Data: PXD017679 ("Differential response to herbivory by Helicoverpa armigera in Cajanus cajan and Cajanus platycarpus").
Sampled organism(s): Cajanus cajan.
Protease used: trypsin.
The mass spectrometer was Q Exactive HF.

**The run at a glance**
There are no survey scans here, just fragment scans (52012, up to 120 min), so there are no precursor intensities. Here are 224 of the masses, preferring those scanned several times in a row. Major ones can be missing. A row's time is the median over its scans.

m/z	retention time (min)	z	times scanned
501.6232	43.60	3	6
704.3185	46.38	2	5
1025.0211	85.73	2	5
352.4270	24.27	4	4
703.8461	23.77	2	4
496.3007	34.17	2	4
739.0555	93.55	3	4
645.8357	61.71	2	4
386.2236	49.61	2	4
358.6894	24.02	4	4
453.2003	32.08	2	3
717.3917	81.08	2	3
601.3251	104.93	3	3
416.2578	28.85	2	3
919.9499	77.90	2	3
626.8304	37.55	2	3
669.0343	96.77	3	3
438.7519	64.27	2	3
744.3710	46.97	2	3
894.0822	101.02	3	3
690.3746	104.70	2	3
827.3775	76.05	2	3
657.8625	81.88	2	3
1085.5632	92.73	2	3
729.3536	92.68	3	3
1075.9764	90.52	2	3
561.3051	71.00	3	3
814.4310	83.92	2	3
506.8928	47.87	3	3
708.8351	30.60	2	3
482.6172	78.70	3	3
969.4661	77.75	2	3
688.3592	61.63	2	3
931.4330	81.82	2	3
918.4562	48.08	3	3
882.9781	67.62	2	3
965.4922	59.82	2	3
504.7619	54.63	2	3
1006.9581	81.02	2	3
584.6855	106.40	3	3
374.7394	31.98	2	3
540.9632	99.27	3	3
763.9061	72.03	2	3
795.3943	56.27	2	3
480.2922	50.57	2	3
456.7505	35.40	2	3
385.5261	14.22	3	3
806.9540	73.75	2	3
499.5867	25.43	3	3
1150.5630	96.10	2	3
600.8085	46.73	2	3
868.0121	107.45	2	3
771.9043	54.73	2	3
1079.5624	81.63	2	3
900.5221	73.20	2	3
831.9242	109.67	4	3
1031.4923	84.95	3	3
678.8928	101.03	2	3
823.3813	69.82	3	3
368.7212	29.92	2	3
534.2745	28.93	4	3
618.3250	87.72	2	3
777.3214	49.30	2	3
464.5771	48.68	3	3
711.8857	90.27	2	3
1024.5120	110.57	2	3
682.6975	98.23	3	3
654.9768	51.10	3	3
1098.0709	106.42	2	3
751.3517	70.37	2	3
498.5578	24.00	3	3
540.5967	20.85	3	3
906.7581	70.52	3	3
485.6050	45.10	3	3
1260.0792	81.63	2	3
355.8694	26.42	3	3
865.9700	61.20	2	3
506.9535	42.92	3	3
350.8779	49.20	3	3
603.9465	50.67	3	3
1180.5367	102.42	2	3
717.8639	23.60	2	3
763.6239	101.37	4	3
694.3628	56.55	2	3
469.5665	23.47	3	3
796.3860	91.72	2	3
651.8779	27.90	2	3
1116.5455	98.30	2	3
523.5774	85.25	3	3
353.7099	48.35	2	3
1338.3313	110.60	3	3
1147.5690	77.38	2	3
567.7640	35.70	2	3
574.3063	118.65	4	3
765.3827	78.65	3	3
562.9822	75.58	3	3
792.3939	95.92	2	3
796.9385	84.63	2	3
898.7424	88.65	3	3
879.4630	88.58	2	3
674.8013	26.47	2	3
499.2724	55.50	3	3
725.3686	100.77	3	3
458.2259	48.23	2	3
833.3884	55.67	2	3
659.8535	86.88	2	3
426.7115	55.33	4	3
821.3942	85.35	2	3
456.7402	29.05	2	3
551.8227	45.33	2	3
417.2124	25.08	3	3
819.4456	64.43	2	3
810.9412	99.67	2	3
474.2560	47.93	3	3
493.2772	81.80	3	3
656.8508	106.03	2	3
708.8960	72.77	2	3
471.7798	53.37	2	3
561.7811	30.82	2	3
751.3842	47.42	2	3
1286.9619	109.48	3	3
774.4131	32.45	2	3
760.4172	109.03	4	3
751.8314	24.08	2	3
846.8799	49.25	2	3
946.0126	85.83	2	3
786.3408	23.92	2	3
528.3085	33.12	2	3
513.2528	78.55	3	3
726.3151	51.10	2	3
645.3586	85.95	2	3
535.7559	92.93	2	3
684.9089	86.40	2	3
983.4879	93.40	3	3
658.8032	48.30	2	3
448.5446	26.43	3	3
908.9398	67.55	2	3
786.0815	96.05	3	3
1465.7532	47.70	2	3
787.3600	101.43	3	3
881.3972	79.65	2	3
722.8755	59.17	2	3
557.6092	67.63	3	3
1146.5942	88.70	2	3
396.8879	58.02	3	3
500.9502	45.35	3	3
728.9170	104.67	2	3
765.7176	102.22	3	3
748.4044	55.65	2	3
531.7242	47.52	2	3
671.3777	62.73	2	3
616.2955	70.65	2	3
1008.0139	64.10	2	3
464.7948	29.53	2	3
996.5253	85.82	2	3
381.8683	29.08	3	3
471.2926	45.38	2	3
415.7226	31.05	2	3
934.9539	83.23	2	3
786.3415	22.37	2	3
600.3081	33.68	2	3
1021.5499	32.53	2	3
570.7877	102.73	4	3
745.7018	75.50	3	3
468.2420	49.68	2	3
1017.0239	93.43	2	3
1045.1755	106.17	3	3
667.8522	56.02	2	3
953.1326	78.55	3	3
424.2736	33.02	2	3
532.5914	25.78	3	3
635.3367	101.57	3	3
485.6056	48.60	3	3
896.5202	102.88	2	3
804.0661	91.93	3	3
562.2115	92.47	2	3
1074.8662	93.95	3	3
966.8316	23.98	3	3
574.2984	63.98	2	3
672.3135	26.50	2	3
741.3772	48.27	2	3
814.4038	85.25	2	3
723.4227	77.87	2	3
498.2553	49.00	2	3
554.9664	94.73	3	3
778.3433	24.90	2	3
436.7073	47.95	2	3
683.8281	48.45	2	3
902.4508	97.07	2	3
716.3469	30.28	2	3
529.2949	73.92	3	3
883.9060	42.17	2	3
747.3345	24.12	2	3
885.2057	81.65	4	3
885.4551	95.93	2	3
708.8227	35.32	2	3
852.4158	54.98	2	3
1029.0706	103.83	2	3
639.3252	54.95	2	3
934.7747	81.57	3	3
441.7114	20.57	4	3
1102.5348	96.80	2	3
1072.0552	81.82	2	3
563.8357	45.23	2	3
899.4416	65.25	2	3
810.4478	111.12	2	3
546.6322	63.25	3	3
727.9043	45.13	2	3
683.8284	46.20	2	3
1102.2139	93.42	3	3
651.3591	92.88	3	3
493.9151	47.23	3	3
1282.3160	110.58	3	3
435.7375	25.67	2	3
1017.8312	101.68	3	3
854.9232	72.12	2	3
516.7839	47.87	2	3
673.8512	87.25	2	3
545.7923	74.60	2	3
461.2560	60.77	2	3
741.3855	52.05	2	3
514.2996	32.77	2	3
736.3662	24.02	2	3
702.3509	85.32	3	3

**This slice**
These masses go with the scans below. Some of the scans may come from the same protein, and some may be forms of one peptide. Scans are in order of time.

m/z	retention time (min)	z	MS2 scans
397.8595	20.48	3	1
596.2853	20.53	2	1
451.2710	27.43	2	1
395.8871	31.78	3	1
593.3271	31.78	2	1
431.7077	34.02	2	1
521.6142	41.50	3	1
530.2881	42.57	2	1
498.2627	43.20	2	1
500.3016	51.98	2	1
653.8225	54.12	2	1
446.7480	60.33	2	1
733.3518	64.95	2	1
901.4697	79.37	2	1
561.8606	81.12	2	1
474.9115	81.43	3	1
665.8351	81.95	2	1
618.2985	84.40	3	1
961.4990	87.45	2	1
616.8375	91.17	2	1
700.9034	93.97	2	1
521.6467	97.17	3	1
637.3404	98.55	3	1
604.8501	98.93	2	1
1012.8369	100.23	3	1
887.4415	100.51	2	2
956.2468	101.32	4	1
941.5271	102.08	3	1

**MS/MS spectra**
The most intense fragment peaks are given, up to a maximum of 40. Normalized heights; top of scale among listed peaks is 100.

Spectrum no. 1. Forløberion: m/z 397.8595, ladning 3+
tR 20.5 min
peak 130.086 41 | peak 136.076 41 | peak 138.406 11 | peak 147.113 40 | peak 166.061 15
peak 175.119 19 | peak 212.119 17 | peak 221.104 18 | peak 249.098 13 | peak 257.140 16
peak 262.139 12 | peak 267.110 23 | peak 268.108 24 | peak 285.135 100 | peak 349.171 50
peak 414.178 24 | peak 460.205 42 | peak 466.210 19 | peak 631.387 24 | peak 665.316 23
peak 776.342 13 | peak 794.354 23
Suggested sequence: IFHESTQSDK (confidence 99%)
From: formate--tetrahydrofolate ligase (KK1_031311, A0A151RWZ9)
Marked peaks: 147.113 y(1) | 262.139 y(2) | 349.171 y(3) | 665.316 y(6) | 794.354 y(7) | 466.210 y(8)²⁺ | 130.086 y(1)-NH3 | 460.205 y(4)-NH3 | 776.342 y(7)-H2O | 249.098 int HE-H2O | 257.140 int FH-CO | 267.110 int HE | 285.135 int FH | 414.178 int FHE

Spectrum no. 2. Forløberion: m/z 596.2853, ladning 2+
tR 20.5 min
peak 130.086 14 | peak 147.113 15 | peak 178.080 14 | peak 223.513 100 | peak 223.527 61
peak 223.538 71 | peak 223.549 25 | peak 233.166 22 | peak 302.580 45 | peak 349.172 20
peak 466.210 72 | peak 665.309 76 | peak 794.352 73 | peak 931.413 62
Same neutral mass as scan 1, at another charge and at about the same time. Shared peaks include scan 1's y(1), y(3), y(6), y(7) and y(8)²⁺.
Suggested sequence: IFHESTQSDK (confidence 99%)
From: formate--tetrahydrofolate ligase (KK1_031311, A0A151RWZ9)
Marked peaks: 147.113 y(1) | 349.172 y(3) | 665.309 y(6) | 794.352 y(7) | 931.413 y(8) | 466.210 y(8)²⁺ | 130.086 y(1)-NH3 | 233.166 a(2)

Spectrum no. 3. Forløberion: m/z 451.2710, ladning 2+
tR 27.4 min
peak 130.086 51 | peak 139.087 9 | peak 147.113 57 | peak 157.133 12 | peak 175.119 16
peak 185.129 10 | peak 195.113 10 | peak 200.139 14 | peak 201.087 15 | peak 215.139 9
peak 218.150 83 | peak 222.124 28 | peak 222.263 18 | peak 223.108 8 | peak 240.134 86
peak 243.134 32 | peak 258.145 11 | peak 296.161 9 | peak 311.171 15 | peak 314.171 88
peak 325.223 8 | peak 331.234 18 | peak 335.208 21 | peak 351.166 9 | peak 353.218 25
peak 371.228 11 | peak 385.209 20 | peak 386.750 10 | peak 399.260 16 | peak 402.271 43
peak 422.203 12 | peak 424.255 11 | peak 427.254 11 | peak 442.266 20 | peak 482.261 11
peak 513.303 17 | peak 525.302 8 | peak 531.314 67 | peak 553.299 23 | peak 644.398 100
Suggested sequence: EKIEAIAK (confidence 99%)
From: formate--tetrahydrofolate ligase (KK1_031311, A0A151RWZ9)
Marked peaks: 147.113 y(1) | 218.150 y(2) | 331.234 y(3) | 402.271 y(4) | 531.314 y(5) | 644.398 y(6) | 386.750 y(7)²⁺ | 258.145 b(2) | 371.228 b(3) | 130.086 y(1)-NH3 | 200.139 y(2)-H2O | 513.303 y(5)-H2O | 240.134 b(2)-H2O | 353.218 b(3)-H2O | 482.261 b(4)-H2O | 553.299 b(5)-H2O | 442.266 precursor-H2O²⁺ | 157.133 int AI-CO | 185.129 int AI | 201.087 int EA | 215.139 int IE-CO | 243.134 int IE | 296.161 int IEA-H2O | 314.171 int IEA | 385.209 int EAIA | 427.254 int IEAI

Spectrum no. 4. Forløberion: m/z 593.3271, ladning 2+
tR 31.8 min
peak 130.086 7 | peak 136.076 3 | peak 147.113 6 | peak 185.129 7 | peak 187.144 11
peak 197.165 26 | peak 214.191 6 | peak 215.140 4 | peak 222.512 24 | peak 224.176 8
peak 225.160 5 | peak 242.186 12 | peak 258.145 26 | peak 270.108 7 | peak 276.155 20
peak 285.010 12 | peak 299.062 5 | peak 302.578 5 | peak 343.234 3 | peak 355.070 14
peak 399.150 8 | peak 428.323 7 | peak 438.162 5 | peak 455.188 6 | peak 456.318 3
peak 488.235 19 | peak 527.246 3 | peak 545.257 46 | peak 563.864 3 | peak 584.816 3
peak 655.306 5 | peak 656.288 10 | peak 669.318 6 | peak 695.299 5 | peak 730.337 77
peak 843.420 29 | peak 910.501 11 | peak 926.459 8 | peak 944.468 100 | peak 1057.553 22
Suggested sequence: KITIGQGPDEK (confidence 99%)
From: formate--tetrahydrofolate ligase (KK1_031311, A0A151RWZ9)
Marked peaks: 147.113 y(1) | 276.155 y(2) | 488.235 y(4) | 545.257 y(5) | 730.337 y(7) | 843.420 y(8) | 944.468 y(9) | 1057.553 y(10) | 242.186 b(2) | 343.234 b(3) | 456.318 b(4) | 910.501 b(9) | 130.086 y(1)-NH3 | 258.145 y(2)-H2O | 527.246 y(5)-H2O | 655.306 y(6)-H2O | 656.288 y(6)-NH3 | 926.459 y(9)-H2O | 224.176 b(2)-H2O | 225.160 b(2)-NH3 | 214.191 a(2) | 428.323 a(4) | 584.816 precursor-NH3²⁺ | 187.144 int IT-CO | 215.140 int IT | 270.108 int GPD | 399.150 int GPDE

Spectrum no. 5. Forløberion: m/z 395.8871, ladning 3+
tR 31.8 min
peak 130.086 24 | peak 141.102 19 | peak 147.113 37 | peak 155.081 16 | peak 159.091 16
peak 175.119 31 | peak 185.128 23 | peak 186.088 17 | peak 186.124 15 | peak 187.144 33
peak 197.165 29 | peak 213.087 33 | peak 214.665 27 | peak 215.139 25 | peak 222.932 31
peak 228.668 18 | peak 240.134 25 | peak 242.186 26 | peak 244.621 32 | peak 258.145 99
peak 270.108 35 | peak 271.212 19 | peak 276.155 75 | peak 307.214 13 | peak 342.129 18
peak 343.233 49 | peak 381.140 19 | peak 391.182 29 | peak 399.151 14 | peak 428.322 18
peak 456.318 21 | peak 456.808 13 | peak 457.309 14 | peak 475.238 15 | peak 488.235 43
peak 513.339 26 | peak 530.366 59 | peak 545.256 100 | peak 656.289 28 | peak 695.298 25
The same neutral mass as scan 4, in a different charge state and at about the same time. Recurring here: that scan's b(2), b(3), b(4), y(1), y(2), y(4) and y(5).
Suggested sequence: KITIGQGPDEK (confidence 99%)
From: formate--tetrahydrofolate ligase (KK1_031311, A0A151RWZ9)
Marked peaks: 147.113 y(1) | 276.155 y(2) | 391.182 y(3) | 488.235 y(4) | 244.621 y(4)²⁺ | 545.256 y(5) | 242.186 b(2) | 343.233 b(3) | 456.318 b(4) | 513.339 b(5) | 130.086 y(1)-NH3 | 258.145 y(2)-H2O | 656.289 y(6)-NH3 | 428.322 a(4) | 155.081 int GP | 186.088 int GQ | 187.144 int IT-CO | 213.087 int PD | 215.139 int IT | 270.108 int GPD | 342.129 int PDE | 399.151 int GPDE

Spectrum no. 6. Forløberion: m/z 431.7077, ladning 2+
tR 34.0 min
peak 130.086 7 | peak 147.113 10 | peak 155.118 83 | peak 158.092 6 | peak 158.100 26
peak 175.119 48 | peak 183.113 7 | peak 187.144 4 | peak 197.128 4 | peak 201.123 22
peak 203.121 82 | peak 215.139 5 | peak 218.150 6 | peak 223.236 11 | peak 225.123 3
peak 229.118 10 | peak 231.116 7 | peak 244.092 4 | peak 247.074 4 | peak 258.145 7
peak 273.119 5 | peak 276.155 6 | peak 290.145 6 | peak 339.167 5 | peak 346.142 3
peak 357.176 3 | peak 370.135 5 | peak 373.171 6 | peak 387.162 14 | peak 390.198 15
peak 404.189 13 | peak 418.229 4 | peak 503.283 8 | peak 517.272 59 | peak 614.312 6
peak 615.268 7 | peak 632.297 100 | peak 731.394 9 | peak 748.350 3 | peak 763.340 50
Suggested sequence: VMDINDR (confidence 99%)
From: formate--tetrahydrofolate ligase (KK1_031311, A0A151RWZ9)
Marked peaks: 175.119 y(1) | 290.145 y(2) | 404.189 y(3) | 517.272 y(4) | 632.297 y(5) | 763.340 y(6) | 231.116 b(2) | 346.142 b(3) | 158.092 y(1)-NH3 | 273.119 y(2)-NH3 | 387.162 y(3)-NH3 | 615.268 y(5)-NH3 | 373.171 y(6)-H2O²⁺ | 203.121 a(2) | 201.123 int DI-CO | 229.118 int DI | 247.074 int MD

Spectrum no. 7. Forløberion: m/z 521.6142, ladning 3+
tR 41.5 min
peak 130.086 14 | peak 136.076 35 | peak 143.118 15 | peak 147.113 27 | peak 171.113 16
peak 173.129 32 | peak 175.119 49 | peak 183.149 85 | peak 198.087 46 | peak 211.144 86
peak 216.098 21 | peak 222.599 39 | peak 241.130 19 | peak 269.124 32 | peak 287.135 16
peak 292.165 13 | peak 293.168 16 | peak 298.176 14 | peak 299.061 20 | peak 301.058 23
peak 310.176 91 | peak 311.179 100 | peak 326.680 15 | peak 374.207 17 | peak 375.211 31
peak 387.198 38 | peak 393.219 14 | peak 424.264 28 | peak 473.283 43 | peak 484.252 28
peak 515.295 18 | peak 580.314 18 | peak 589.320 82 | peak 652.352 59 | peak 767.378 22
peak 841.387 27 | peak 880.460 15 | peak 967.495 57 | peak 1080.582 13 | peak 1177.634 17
Suggested sequence: AGSAVPLSIDHKPDR (confidence 99%)
From: protein-serine/threonine phosphatase (KK1_008148, A0A151U800)
Marked peaks: 175.119 y(1) | 387.198 y(3) | 515.295 y(4) | 652.352 y(5) | 326.680 y(5)²⁺ | 767.378 y(6) | 880.460 y(7) | 967.495 y(8) | 484.252 y(8)²⁺ | 1080.582 y(9) | 1177.634 y(10) | 589.320 y(10)²⁺ | 216.098 b(3) | 287.135 b(4) | 198.087 b(3)-H2O | 269.124 b(4)-H2O | 580.314 b(12)-NH3²⁺ | 143.118 int AV-CO | 171.113 int AV | 183.149 int PL-CO | 211.144 int PL | 298.176 int PLS

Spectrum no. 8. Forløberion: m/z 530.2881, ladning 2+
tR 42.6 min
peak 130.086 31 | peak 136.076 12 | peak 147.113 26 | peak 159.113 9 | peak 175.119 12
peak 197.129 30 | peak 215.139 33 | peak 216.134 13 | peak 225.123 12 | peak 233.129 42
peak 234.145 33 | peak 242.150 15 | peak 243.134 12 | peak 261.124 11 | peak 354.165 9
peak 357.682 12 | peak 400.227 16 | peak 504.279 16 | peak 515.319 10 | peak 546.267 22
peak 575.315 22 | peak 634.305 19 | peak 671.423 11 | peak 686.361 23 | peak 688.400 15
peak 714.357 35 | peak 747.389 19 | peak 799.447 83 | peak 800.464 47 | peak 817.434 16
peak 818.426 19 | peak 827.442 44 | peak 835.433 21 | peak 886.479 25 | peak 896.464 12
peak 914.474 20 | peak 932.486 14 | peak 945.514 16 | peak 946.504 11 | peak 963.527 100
Suggested sequence: AGLALTEEQK (confidence 90%)
From: ABC transporter B family member 20 (KK1_027435, A0A151S7G0)
Marked peaks: 147.113 y(1) | 634.305 y(5) | 747.389 y(6) | 818.426 y(7) | 242.150 b(3) | 130.086 y(1)-NH3

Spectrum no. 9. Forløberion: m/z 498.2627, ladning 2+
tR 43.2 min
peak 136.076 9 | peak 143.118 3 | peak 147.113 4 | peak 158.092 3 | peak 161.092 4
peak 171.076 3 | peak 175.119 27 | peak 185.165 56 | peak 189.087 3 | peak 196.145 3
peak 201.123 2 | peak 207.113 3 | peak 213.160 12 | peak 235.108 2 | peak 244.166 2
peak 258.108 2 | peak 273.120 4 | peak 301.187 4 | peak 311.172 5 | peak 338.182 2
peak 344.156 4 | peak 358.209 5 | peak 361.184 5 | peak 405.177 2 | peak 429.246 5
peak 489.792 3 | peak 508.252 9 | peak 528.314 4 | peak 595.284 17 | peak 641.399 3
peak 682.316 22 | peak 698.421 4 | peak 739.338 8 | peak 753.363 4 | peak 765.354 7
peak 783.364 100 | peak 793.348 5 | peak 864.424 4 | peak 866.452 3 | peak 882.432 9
Suggested sequence: LVTSSFADR (confidence 99%)
From: acetylornithine transaminase (KK1_038036, A0A151RD85)
Marked peaks: 175.119 y(1) | 361.184 y(3) | 508.252 y(4) | 595.284 y(5) | 682.316 y(6) | 783.364 y(7) | 882.432 y(8) | 213.160 b(2) | 158.092 y(1)-NH3 | 273.120 y(2)-NH3 | 344.156 y(3)-NH3 | 765.354 y(7)-H2O | 864.424 y(8)-H2O | 185.165 a(2) | 161.092 int TS-CO | 171.076 int TS-H2O | 189.087 int TS | 201.123 int VT | 207.113 int SF-CO | 235.108 int SF

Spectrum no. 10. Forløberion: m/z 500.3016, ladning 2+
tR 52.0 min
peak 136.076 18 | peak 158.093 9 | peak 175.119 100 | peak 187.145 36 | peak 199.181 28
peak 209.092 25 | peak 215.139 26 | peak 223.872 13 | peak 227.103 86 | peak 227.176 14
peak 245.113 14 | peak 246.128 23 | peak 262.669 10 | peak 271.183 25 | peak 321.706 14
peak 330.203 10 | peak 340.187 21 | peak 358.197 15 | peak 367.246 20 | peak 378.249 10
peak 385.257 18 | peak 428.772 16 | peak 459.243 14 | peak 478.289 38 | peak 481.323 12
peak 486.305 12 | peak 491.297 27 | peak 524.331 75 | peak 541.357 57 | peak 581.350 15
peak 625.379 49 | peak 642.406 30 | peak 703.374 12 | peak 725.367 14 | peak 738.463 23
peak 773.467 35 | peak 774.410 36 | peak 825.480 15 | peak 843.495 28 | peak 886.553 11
Suggested sequence: [+42.0106]-TTLTPLRR (confidence 99%)
From: formate--tetrahydrofolate ligase (KK1_031311, A0A151RWZ9)
Marked peaks: 175.119 y(1) | 541.357 y(4) | 271.183 y(4)²⁺ | 642.406 y(5) | 321.706 y(5)²⁺ | 378.249 y(6)²⁺ | 428.772 y(7)²⁺ | 245.113 b(2) | 358.197 b(3) | 459.243 b(4) | 825.480 b(7) | 158.093 y(1)-NH3 | 524.331 y(4)-NH3 | 262.669 y(4)-NH3²⁺ | 625.379 y(5)-NH3 | 738.463 y(6)-NH3 | 227.103 b(2)-H2O | 340.187 b(3)-H2O | 330.203 a(3) | 491.297 precursor-H2O²⁺ | 187.145 int TL-CO | 215.139 int TL | 367.246 int PLR

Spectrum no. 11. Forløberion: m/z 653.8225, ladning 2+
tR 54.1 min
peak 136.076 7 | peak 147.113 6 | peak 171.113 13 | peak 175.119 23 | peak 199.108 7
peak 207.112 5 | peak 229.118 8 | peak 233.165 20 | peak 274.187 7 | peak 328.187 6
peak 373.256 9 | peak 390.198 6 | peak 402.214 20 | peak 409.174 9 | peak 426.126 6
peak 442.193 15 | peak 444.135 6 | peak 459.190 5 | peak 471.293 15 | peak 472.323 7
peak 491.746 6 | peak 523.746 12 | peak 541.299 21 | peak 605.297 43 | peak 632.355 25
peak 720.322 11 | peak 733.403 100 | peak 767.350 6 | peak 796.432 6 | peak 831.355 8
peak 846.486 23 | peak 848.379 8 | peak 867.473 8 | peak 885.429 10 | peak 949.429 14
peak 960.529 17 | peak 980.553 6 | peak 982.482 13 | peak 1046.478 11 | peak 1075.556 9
Suggested sequence: GSSDNITC[+57.0215]VVVR (confidence 99%)
From: protein-serine/threonine phosphatase (KK1_008148, A0A151U800)
Marked peaks: 175.119 y(1) | 274.187 y(2) | 373.256 y(3) | 472.323 y(4) | 632.355 y(5) | 733.403 y(6) | 846.486 y(7) | 960.529 y(8) | 1075.556 y(9) | 444.135 b(5)-NH3
Another precursor seems to contribute: LDVLATSHPNLK, charge 2, m/z 654.37; its peaks: 147.113 y(1) | 229.118 b(2) | 328.187 b(3) | 471.293 y(4) | 796.432 y(7) | 867.473 y(8) | 980.553 y(9)

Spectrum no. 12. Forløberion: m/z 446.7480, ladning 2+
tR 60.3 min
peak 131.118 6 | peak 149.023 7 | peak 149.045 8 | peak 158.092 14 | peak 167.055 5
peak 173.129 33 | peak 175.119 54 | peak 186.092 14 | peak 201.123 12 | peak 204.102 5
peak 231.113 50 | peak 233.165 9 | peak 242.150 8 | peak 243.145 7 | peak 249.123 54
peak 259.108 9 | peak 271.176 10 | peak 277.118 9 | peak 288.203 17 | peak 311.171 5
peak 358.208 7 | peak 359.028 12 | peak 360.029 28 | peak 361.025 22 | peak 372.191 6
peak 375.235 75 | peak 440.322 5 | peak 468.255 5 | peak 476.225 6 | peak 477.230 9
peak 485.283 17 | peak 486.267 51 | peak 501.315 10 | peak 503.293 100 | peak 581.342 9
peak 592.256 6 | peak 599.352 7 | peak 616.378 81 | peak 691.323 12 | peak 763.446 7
Suggested sequence: EFLQSLR (confidence 99%)
From: acetylornithine transaminase (KK1_038036, A0A151RD85)
Marked peaks: 175.119 y(1) | 288.203 y(2) | 375.235 y(3) | 503.293 y(4) | 616.378 y(5) | 763.446 y(6) | 277.118 b(2) | 158.092 y(1)-NH3 | 271.176 y(2)-NH3 | 358.208 y(3)-NH3 | 485.283 y(4)-H2O | 486.267 y(4)-NH3 | 243.145 y(4)-H2O²⁺ | 599.352 y(5)-NH3 | 259.108 b(2)-H2O | 372.191 b(3)-H2O | 249.123 a(2) | 173.129 int SL-CO | 201.123 int SL | 242.150 int LQ

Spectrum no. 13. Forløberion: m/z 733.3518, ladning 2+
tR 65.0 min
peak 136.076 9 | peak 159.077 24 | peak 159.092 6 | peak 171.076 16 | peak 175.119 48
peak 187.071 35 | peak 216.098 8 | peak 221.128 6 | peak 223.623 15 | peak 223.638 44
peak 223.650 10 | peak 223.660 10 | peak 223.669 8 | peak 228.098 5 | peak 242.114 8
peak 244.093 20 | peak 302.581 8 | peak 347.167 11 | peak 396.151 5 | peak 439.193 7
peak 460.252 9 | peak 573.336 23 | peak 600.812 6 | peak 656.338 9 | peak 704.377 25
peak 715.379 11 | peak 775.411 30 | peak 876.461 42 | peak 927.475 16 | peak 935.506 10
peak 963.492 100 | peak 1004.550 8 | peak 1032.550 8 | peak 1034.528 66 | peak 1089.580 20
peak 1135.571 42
Suggested sequence: DAGSTASTAMLLGDR (confidence 99%)
From: protein-serine/threonine phosphatase (KK1_008148, A0A151U800)
Marked peaks: 175.119 y(1) | 347.167 y(3) | 460.252 y(4) | 573.336 y(5) | 704.377 y(6) | 775.411 y(7) | 876.461 y(8) | 963.492 y(9) | 1034.528 y(10) | 1135.571 y(11) | 187.071 b(2) | 244.093 b(3) | 159.077 a(2) | 216.098 a(3)

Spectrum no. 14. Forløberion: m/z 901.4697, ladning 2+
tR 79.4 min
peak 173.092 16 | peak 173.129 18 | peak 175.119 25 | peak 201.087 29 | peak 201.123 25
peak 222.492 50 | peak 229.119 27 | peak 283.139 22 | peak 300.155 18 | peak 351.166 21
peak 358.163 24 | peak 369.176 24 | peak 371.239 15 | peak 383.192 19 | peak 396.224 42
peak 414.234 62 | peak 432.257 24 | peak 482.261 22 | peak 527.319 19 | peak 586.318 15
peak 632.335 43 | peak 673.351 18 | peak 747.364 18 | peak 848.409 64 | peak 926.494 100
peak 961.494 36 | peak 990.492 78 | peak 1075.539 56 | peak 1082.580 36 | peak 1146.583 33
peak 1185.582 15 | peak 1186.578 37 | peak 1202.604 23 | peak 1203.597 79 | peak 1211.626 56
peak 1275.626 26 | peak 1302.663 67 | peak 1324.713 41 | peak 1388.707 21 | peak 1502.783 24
Suggested sequence: EAVSLVQNITDAEVASR (confidence 99%)
From: protein-serine/threonine phosphatase (KK1_008148, A0A151U800)
Marked peaks: 175.119 y(1) | 432.257 y(4) | 632.335 y(6) | 747.364 y(7) | 848.409 y(8) | 961.494 y(9) | 1075.539 y(10) | 1203.597 y(11) | 1302.663 y(12) | 1502.783 y(14) | 201.087 b(2) | 300.155 b(3) | 1185.582 y(11)-H2O | 1186.578 y(11)-NH3 | 369.176 b(4)-H2O | 482.261 b(5)-H2O | 173.092 a(2) | 173.129 int SL-CO | 201.123 int SL | 229.119 int EV

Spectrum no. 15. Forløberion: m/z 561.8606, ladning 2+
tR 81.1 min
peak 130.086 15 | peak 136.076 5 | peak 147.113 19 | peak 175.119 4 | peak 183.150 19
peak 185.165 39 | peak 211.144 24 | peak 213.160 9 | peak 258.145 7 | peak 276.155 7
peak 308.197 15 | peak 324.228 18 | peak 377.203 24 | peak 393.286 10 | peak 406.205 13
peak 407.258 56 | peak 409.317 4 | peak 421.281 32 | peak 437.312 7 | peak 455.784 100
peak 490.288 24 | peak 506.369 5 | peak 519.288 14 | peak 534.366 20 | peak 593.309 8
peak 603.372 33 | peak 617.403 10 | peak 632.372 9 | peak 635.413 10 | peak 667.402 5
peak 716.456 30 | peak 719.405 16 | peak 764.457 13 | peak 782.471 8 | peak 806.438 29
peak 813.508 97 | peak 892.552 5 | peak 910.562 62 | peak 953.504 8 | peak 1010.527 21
Suggested sequence: LVPPLIITEK (confidence 99%)
From: acetylornithine transaminase (KK1_038036, A0A151RD85)
Marked peaks: 147.113 y(1) | 276.155 y(2) | 377.203 y(3) | 490.288 y(4) | 603.372 y(5) | 716.456 y(6) | 813.508 y(7) | 910.562 y(8) | 455.784 y(8)²⁺ | 213.160 b(2) | 130.086 y(1)-NH3 | 258.145 y(2)-H2O | 892.552 y(8)-H2O | 185.165 a(2) | 183.150 int PL-CO | 211.144 int PL | 308.197 int PPL | 324.228 int PLI | 421.281 int PPLI | 437.312 int PLII | 534.366 int PPLII | 635.413 int PPLIIT | 667.402 int PLIITE
Another precursor seems to contribute: LGFSSLLSGSR, charge 2, m/z 562.31; its peaks: 175.119 y(1) | 406.205 y(4) | 519.288 y(5) | 632.372 y(6) | 719.405 y(7) | 806.438 y(8) | 953.504 y(9) | 1010.527 y(10)

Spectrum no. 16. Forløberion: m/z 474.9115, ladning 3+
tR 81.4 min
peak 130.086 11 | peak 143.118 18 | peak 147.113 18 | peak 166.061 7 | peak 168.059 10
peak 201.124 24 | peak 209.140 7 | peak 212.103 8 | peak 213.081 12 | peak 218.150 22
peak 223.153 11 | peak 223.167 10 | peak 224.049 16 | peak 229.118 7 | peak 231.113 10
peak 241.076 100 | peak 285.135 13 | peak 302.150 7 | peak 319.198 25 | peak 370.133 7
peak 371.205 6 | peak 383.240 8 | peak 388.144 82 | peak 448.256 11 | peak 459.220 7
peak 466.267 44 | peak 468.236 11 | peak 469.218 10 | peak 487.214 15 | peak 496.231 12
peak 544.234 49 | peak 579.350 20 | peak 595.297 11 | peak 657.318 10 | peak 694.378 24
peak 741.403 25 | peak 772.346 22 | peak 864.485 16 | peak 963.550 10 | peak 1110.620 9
Suggested sequence: no reliable match

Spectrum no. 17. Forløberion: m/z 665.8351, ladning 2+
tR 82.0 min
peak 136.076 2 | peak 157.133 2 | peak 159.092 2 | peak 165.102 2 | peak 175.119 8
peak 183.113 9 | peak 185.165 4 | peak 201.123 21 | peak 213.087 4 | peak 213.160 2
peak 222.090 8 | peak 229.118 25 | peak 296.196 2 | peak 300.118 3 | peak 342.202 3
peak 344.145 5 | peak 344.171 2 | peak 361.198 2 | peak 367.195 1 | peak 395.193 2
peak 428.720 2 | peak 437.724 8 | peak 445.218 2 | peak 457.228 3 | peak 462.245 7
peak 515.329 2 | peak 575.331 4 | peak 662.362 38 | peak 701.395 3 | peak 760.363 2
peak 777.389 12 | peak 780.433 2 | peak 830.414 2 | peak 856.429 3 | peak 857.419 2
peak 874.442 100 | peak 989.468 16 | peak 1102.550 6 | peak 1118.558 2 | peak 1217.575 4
Suggested sequence: LDIDPDSITWR (confidence 99%)
From: formate--tetrahydrofolate ligase (KK1_031311, A0A151RWZ9)
Marked peaks: 175.119 y(1) | 361.198 y(2) | 462.245 y(3) | 575.331 y(4) | 662.362 y(5) | 777.389 y(6) | 874.442 y(7) | 437.724 y(7)²⁺ | 989.468 y(8) | 1102.550 y(9) | 1217.575 y(10) | 229.118 b(2) | 342.202 b(3) | 457.228 b(4) | 344.171 y(2)-NH3 | 445.218 y(3)-NH3 | 760.363 y(6)-NH3 | 856.429 y(7)-H2O | 857.419 y(7)-NH3 | 428.720 y(7)-H2O²⁺ | 201.123 a(2) | 213.087 int DP | 300.118 int PDS | 344.145 int DID | 159.092 Imm-W

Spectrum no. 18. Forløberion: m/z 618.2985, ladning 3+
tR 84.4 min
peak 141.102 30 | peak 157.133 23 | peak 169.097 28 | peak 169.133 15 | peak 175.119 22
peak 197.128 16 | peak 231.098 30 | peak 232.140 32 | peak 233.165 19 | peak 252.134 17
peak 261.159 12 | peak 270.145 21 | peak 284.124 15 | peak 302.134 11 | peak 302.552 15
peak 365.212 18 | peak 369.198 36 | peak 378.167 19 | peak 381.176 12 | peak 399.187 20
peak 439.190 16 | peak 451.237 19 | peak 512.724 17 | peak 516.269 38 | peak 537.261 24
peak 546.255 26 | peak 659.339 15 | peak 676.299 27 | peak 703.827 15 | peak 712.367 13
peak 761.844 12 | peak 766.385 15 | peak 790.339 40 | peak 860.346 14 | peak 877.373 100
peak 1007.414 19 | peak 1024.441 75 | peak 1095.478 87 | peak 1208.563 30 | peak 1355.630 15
Suggested sequence: VPATEFLAFSNC[+57.0215]FHGR (confidence 99%)
From: acetylornithine transaminase (KK1_038036, A0A151RD85)
Marked peaks: 175.119 y(1) | 232.140 y(2) | 369.198 y(3) | 516.269 y(4) | 676.299 y(5) | 790.339 y(6) | 877.373 y(7) | 439.190 y(7)²⁺ | 1024.441 y(8) | 512.724 y(8)²⁺ | 1095.478 y(9) | 1208.563 y(10) | 1355.630 y(11) | 197.128 b(2) | 860.346 y(7)-NH3 | 1007.414 y(8)-NH3 | 169.133 a(2) | 141.102 int PA-CO | 169.097 int PA | 231.098 int TE | 233.165 int FL-CO | 252.134 int PAT-H2O | 261.159 int FL | 270.145 int PAT | 284.124 int ATE-H2O | 302.134 int ATE | 378.167 int TEF | 399.187 int PATE | 546.255 int PATEF | 659.339 int PATEFL

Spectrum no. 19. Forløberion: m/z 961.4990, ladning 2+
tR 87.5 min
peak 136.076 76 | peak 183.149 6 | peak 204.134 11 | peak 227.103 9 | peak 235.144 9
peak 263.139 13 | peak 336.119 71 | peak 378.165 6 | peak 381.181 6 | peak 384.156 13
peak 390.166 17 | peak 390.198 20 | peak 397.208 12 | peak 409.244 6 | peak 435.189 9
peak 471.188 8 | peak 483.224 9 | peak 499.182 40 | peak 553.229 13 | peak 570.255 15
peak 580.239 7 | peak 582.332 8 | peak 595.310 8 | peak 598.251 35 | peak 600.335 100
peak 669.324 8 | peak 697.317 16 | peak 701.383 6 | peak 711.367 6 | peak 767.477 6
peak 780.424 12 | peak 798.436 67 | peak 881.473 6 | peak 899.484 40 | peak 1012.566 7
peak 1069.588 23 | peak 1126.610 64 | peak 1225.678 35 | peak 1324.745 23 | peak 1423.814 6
Suggested sequence: DGYYVVVGGITPTPLGEGK (confidence 99%)
From: formate--tetrahydrofolate ligase (KK1_031311, A0A151RWZ9)
Marked peaks: 204.134 y(2) | 390.198 y(4) | 600.335 y(6) | 701.383 y(7) | 798.436 y(8) | 899.484 y(9) | 1012.566 y(10) | 1069.588 y(11) | 1126.610 y(12) | 1225.678 y(13) | 1324.745 y(14) | 1423.814 y(15) | 336.119 b(3) | 499.182 b(4) | 598.251 b(5) | 697.317 b(6) | 780.424 y(8)-H2O | 881.473 y(9)-H2O | 580.239 b(5)-H2O | 471.188 a(4) | 570.255 a(5) | 669.324 a(6) | 235.144 int YV-CO | 263.139 int YV | 384.156 int GYY | 397.208 int TPTP | 409.244 int PTPL | 483.224 int GYYV | 595.310 int PTPLGE | 136.076 Imm-Y

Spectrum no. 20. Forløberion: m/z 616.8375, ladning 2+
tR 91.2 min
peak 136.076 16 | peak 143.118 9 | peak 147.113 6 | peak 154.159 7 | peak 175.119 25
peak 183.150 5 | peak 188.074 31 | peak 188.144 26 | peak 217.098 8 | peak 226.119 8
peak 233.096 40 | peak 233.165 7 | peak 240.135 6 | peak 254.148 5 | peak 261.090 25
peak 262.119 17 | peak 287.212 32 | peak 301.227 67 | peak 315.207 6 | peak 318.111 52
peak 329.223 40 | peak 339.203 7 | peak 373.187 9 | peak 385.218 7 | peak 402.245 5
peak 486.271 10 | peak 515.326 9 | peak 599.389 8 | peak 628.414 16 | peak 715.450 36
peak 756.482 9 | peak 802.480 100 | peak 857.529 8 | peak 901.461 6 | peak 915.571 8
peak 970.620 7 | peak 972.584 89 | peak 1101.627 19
Suggested sequence: MEGLSSLINLR (confidence 99%)
From: Protein phosphatase 1 regulatory subunit 7 (KK1_016163, A0A151T3N0)
Marked peaks: 175.119 y(1) | 402.245 y(3) | 515.326 y(4) | 628.414 y(5) | 715.450 y(6) | 802.480 y(7) | 915.571 y(8) | 972.584 y(9) | 1101.627 y(10) | 261.090 b(2) | 318.111 b(3) | 385.218 y(3)-NH3 | 233.096 a(2)

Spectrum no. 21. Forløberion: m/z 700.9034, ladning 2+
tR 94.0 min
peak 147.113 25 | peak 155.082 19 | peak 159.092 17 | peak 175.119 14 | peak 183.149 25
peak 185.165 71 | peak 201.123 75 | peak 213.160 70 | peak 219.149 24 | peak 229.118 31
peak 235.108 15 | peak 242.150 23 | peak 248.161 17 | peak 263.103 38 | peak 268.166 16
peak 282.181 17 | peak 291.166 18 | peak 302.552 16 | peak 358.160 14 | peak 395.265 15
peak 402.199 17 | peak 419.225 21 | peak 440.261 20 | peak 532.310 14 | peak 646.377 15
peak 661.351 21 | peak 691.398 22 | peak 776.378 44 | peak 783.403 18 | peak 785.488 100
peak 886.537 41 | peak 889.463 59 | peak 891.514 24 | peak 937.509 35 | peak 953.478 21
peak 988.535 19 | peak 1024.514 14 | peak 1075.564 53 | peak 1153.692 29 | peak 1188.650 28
Suggested sequence: VLLSVLDELQGSK (confidence 99%)
From: formate--tetrahydrofolate ligase (KK1_031311, A0A151RWZ9)
Marked peaks: 147.113 y(1) | 291.166 y(3) | 419.225 y(4) | 532.310 y(5) | 661.351 y(6) | 776.378 y(7) | 889.463 y(8) | 988.535 y(9) | 1075.564 y(10) | 1188.650 y(11) | 213.160 b(2) | 402.199 y(4)-NH3 | 395.265 b(4)-H2O | 185.165 a(2) | 201.123 int LS | 229.118 int LD | 242.150 int LQ | 358.160 int LDE

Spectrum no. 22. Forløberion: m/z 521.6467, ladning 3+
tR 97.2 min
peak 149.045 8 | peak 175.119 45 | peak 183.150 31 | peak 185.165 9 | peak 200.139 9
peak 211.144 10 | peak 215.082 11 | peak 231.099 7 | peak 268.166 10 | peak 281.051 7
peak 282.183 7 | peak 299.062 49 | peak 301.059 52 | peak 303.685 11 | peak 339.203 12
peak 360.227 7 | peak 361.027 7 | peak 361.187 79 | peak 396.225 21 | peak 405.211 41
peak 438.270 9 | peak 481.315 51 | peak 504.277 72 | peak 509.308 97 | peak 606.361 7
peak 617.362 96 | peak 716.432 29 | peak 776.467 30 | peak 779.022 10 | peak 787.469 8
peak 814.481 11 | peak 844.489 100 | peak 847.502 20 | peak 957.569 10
Suggested sequence: PLAGGLPIGAVLVTER (confidence 99%)
From: acetylornithine transaminase (KK1_038036, A0A151RD85)
Marked peaks: 175.119 y(1) | 405.211 y(3) | 504.277 y(4) | 617.362 y(5) | 716.432 y(6) | 787.469 y(7) | 844.489 y(8) | 957.569 y(9) | 211.144 b(2) | 282.183 b(3) | 339.203 b(4) | 396.225 b(5) | 509.308 b(6) | 606.361 b(7) | 776.467 b(9) | 847.502 b(10) | 183.150 a(2) | 481.315 a(6) | 231.099 int TE | 268.166 int GLP | 438.270 int PIGAV

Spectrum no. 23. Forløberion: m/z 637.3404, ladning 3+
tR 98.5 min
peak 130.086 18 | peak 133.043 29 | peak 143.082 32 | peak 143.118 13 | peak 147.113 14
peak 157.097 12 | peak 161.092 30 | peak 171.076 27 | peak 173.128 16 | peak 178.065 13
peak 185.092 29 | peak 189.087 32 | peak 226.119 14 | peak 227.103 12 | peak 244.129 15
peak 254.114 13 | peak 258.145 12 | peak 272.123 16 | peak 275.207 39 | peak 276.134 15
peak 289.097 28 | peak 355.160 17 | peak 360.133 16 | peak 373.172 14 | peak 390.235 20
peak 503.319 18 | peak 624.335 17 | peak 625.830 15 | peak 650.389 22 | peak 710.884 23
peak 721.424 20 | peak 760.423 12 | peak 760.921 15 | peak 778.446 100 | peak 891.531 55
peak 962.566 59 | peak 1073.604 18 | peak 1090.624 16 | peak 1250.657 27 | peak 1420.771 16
Suggested sequence: STTTVGLC[+57.0215]QALGAFLDKK (confidence 99%)
From: formate--tetrahydrofolate ligase (KK1_031311, A0A151RWZ9)
Marked peaks: 147.113 y(1) | 275.207 y(2) | 390.235 y(3) | 503.319 y(4) | 650.389 y(5) | 721.424 y(6) | 778.446 y(7) | 891.531 y(8) | 962.566 y(9) | 1090.624 y(10) | 1250.657 y(11) | 625.830 y(11)²⁺ | 1420.771 y(13) | 710.884 y(13)²⁺ | 760.423 y(14)²⁺ | 189.087 b(2) | 130.086 y(1)-NH3 | 1073.604 y(10)-NH3 | 171.076 b(2)-H2O | 272.123 b(3)-H2O | 373.172 b(4)-H2O | 161.092 a(2) | 157.097 int VG | 244.129 int DK | 258.145 int TVG | 276.134 int GAF | 289.097 int C[+57.0215]Q | 360.133 int C[+57.0215]QA | 133.043 Imm-C(cam) | 760.921 y(14)²⁺ iso1

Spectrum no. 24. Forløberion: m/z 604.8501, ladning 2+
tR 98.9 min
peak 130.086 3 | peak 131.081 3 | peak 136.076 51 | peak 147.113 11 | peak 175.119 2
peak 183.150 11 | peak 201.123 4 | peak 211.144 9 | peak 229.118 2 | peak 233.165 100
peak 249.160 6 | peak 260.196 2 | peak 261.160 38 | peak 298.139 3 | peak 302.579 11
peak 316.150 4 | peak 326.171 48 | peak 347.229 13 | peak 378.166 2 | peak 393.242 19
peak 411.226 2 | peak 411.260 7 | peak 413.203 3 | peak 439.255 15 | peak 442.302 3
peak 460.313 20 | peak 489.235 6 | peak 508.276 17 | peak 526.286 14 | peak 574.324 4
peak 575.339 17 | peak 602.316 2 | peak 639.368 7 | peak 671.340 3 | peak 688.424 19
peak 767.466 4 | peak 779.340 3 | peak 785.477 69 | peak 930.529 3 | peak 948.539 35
Suggested sequence: FLYPLDLSIK (confidence 99%)
From: formate--tetrahydrofolate ligase (KK1_031311, A0A151RWZ9)
Marked peaks: 147.113 y(1) | 260.196 y(2) | 347.229 y(3) | 460.313 y(4) | 575.339 y(5) | 688.424 y(6) | 785.477 y(7) | 393.242 y(7)²⁺ | 948.539 y(8) | 261.160 b(2) | 130.086 y(1)-NH3 | 442.302 y(4)-H2O | 767.466 y(7)-H2O | 930.529 y(8)-H2O | 233.165 a(2) | 183.150 int PL-CO | 201.123 int LS | 211.144 int PL | 229.118 int LD | 298.139 int DLS-H2O | 316.150 int DLS | 326.171 int PLD | 439.255 int PLDL | 489.235 int YPLD | 526.286 int PLDLS | 639.368 int PLDLSI | 136.076 Imm-Y

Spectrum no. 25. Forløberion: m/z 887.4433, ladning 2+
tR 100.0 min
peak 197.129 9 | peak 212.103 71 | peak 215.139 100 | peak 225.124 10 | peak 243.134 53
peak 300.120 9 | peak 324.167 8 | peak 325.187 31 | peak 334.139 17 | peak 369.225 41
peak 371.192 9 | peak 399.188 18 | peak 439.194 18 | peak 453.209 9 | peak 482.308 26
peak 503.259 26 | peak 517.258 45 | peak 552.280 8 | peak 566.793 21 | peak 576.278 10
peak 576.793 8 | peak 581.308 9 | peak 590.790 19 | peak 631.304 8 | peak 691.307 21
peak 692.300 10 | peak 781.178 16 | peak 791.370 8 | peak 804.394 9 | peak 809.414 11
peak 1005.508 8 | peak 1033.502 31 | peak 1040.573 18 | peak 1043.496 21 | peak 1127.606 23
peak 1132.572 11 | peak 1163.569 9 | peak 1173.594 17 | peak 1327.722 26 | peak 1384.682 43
Suggested sequence: EIFPNIQQIDSHVFS (confidence 90%)
From: Protein phosphatase 1 regulatory subunit 7 (KK1_016163, A0A151T3N0)
Marked peaks: 576.278 y(5) | 691.307 y(6) | 804.394 y(7) | 1173.594 y(10) | 1384.682 y(12) | 243.134 b(2) | 1043.496 y(9)-NH3 | 225.124 b(2)-H2O | 215.139 a(2) | 324.167 int SHV | 325.187 int PNI | 439.194 int DSHV | 453.209 int IDSH | 581.308 int PNIQQ

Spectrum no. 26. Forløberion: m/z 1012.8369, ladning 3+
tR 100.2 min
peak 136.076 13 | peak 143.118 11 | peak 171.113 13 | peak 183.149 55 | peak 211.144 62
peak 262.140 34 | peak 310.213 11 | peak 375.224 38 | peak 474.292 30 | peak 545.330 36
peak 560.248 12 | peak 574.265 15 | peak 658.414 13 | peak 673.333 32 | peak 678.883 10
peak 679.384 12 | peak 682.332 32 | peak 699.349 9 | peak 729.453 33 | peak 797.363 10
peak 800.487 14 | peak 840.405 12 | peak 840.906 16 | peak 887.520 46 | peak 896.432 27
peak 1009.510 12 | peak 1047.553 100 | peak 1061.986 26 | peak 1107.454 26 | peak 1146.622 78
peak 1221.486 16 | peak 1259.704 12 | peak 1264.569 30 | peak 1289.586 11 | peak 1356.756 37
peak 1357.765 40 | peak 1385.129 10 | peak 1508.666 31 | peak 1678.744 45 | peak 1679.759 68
Suggested sequence: VASSINYGDHGSTFAGNPLVC[+57.0215]SAALAVLDK picked at isotope +2 (confidence 90%)
From: acetylornithine transaminase (KK1_038036, A0A151RD85)
Marked peaks: 262.140 y(2) | 375.224 y(3) | 474.292 y(4) | 545.330 y(5) | 658.414 y(6) | 729.453 y(7) | 800.487 y(8) | 887.520 y(9) | 1047.553 y(10) | 1146.622 y(11) | 1259.704 y(12) | 1356.756 y(13) | 678.883 y(13)²⁺ | 171.113 b(2) | 1289.586 b(13) | 1678.744 b(17) | 143.118 a(2) | 183.149 int PL-CO | 211.144 int PL | 310.213 int PLV | 136.076 Imm-Y | 679.384 y(13)²⁺ iso1 | 1357.765 y(13) iso1 | 1679.759 b(17) iso1

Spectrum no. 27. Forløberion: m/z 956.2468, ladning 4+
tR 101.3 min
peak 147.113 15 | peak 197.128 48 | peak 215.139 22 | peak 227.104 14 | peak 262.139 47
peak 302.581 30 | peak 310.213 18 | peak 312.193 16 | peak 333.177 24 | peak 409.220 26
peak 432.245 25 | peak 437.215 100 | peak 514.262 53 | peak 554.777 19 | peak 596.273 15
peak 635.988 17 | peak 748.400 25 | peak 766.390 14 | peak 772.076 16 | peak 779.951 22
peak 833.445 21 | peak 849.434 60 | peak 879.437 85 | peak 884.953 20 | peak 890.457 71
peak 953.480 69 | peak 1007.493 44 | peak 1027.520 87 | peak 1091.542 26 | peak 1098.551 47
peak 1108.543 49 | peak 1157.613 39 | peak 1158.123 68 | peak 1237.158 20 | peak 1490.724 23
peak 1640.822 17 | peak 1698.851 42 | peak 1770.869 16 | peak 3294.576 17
Suggested sequence: DAIHPTLMQTLEGTPVLVHAGPFANIAHGNSSIVADK (confidence 99%)
From: formate--tetrahydrofolate ligase (KK1_031311, A0A151RWZ9)
Marked peaks: 147.113 y(1) | 262.139 y(2) | 333.177 y(3) | 432.245 y(4) | 833.445 y(8) | 890.457 y(9) | 1027.520 y(10) | 514.262 y(10)²⁺ | 1098.551 y(11) | 1640.822 y(16) | 849.434 y(17)²⁺ | 884.953 y(18)²⁺ | 953.480 y(19)²⁺ | 635.988 y(19)³⁺ | 1157.613 y(23)²⁺ | 772.076 y(23)³⁺ | 437.215 b(4) | 748.400 b(7) | 879.437 b(8) | 1007.493 b(9) | 1108.543 b(10) | 554.777 b(10)²⁺ | 1490.724 b(14)-H2O | 409.220 a(4) | 197.128 int PV | 215.139 int TL | 310.213 int PVL | 312.193 int PTL | 1158.123 y(23)²⁺ iso1

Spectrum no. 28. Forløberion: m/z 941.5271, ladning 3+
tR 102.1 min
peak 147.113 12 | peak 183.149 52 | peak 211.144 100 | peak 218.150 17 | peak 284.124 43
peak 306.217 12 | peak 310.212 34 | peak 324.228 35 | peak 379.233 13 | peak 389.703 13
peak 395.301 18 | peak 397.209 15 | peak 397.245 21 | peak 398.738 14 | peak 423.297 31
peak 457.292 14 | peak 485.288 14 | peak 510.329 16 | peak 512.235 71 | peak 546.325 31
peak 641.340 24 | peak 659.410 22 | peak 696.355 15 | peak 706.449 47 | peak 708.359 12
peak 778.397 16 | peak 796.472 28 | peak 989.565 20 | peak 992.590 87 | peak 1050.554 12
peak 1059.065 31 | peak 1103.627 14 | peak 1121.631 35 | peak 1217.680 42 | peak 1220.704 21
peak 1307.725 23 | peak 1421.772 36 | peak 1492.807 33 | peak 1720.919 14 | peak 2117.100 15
Suggested sequence: LPVVSPVPADIDIANSVEPIHISQIAK (confidence 85%)
From: formate--tetrahydrofolate ligase (KK1_031311, A0A151RWZ9)
Marked peaks: 147.113 y(1) | 218.150 y(2) | 546.325 y(5) | 659.410 y(6) | 796.472 y(7) | 398.738 y(7)²⁺ | 211.144 b(2) | 310.212 b(3) | 1217.680 y(11)-NH3 | 183.149 a(2) | 284.124 int PAD | 397.209 int PADI | 512.235 int PADID

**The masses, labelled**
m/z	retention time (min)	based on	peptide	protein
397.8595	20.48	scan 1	IFHESTQSDK	formate--tetrahydrofolate ligase (A0A151RWZ9)
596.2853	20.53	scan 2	IFHESTQSDK	formate--tetrahydrofolate ligase (A0A151RWZ9)
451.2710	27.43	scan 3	EKIEAIAK	formate--tetrahydrofolate ligase (A0A151RWZ9)
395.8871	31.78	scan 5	KITIGQGPDEK	formate--tetrahydrofolate ligase (A0A151RWZ9)
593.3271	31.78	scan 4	KITIGQGPDEK	formate--tetrahydrofolate ligase (A0A151RWZ9)
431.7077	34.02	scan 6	VMDINDR	formate--tetrahydrofolate ligase (A0A151RWZ9)
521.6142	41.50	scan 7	AGSAVPLSIDHKPDR	protein-serine/threonine phosphatase (A0A151U800)
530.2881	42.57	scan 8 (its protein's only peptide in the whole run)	AGLALTEEQK	ABC transporter B family member 20 (A0A151S7G0) (rests on one peptide)
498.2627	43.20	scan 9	LVTSSFADR	acetylornithine transaminase (A0A151RD85)
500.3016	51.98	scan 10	[+42.0106]-TTLTPLRR	formate--tetrahydrofolate ligase (A0A151RWZ9)
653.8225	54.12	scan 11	GSSDNITC[+57.0215]VVVR	protein-serine/threonine phosphatase (A0A151U800)
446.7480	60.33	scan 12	EFLQSLR	acetylornithine transaminase (A0A151RD85)
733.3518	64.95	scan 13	DAGSTASTAMLLGDR	protein-serine/threonine phosphatase (A0A151U800)
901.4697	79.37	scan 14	EAVSLVQNITDAEVASR	protein-serine/threonine phosphatase (A0A151U800)
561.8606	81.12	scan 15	LVPPLIITEK	acetylornithine transaminase (A0A151RD85)
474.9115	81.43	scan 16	unknown	-
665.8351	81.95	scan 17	LDIDPDSITWR	formate--tetrahydrofolate ligase (A0A151RWZ9)
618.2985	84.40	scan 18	VPATEFLAFSNC[+57.0215]FHGR	acetylornithine transaminase (A0A151RD85)
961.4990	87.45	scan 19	DGYYVVVGGITPTPLGEGK	formate--tetrahydrofolate ligase (A0A151RWZ9)
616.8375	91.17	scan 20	MEGLSSLINLR	Protein phosphatase 1 regulatory subunit 7 (A0A151T3N0)
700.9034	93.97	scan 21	VLLSVLDELQGSK	formate--tetrahydrofolate ligase (A0A151RWZ9)
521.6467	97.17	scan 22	PLAGGLPIGAVLVTER	acetylornithine transaminase (A0A151RD85)
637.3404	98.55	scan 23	STTTVGLC[+57.0215]QALGAFLDKK	formate--tetrahydrofolate ligase (A0A151RWZ9)
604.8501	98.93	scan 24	FLYPLDLSIK	formate--tetrahydrofolate ligase (A0A151RWZ9)
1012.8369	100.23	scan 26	VASSINYGDHGSTFAGNPLVC[+57.0215]SAALAVLDK picked at isotope +2	acetylornithine transaminase (A0A151RD85)
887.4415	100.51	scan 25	EIFPNIQQIDSHVFS	Protein phosphatase 1 regulatory subunit 7 (A0A151T3N0)
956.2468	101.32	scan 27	DAIHPTLMQTLEGTPVLVHAGPFANIAHGNSSIVADK	formate--tetrahydrofolate ligase (A0A151RWZ9)
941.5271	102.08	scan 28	LPVVSPVPADIDIANSVEPIHISQIAK	formate--tetrahydrofolate ligase (A0A151RWZ9)

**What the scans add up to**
- Scans 1, 2, 3, 4, 5, 6, 10, 17, 19, 21, 23, 24, 27 and 28: 12 peptides of formate--tetrahydrofolate ligase (KK1_031311, A0A151RWZ9). These scans cover residues 2-36, 55-104, 164-173, 199-209, 211-217, 221-231, 295-331 and 427-444 of its 547 residues.
- Scans 7, 11, 13 and 14: 4 peptides of protein-serine/threonine phosphatase (KK1_008148, A0A151U800). These scans cover residues 164-178, 194-208, 281-297 and 307-318 of its 322 residues.
- Scans 9, 12, 15, 18, 22 and 26: 6 peptides of acetylornithine transaminase (KK1_038036, A0A151RD85). These scans cover residues 151-159, 190-205, 269-275, 318-363 and 437-446 of its 464 residues.
- Scans 20 and 25: 2 peptides of Protein phosphatase 1 regulatory subunit 7 (KK1_016163, A0A151T3N0). These scans cover residues 239-249 and 318-332 of its 332 residues.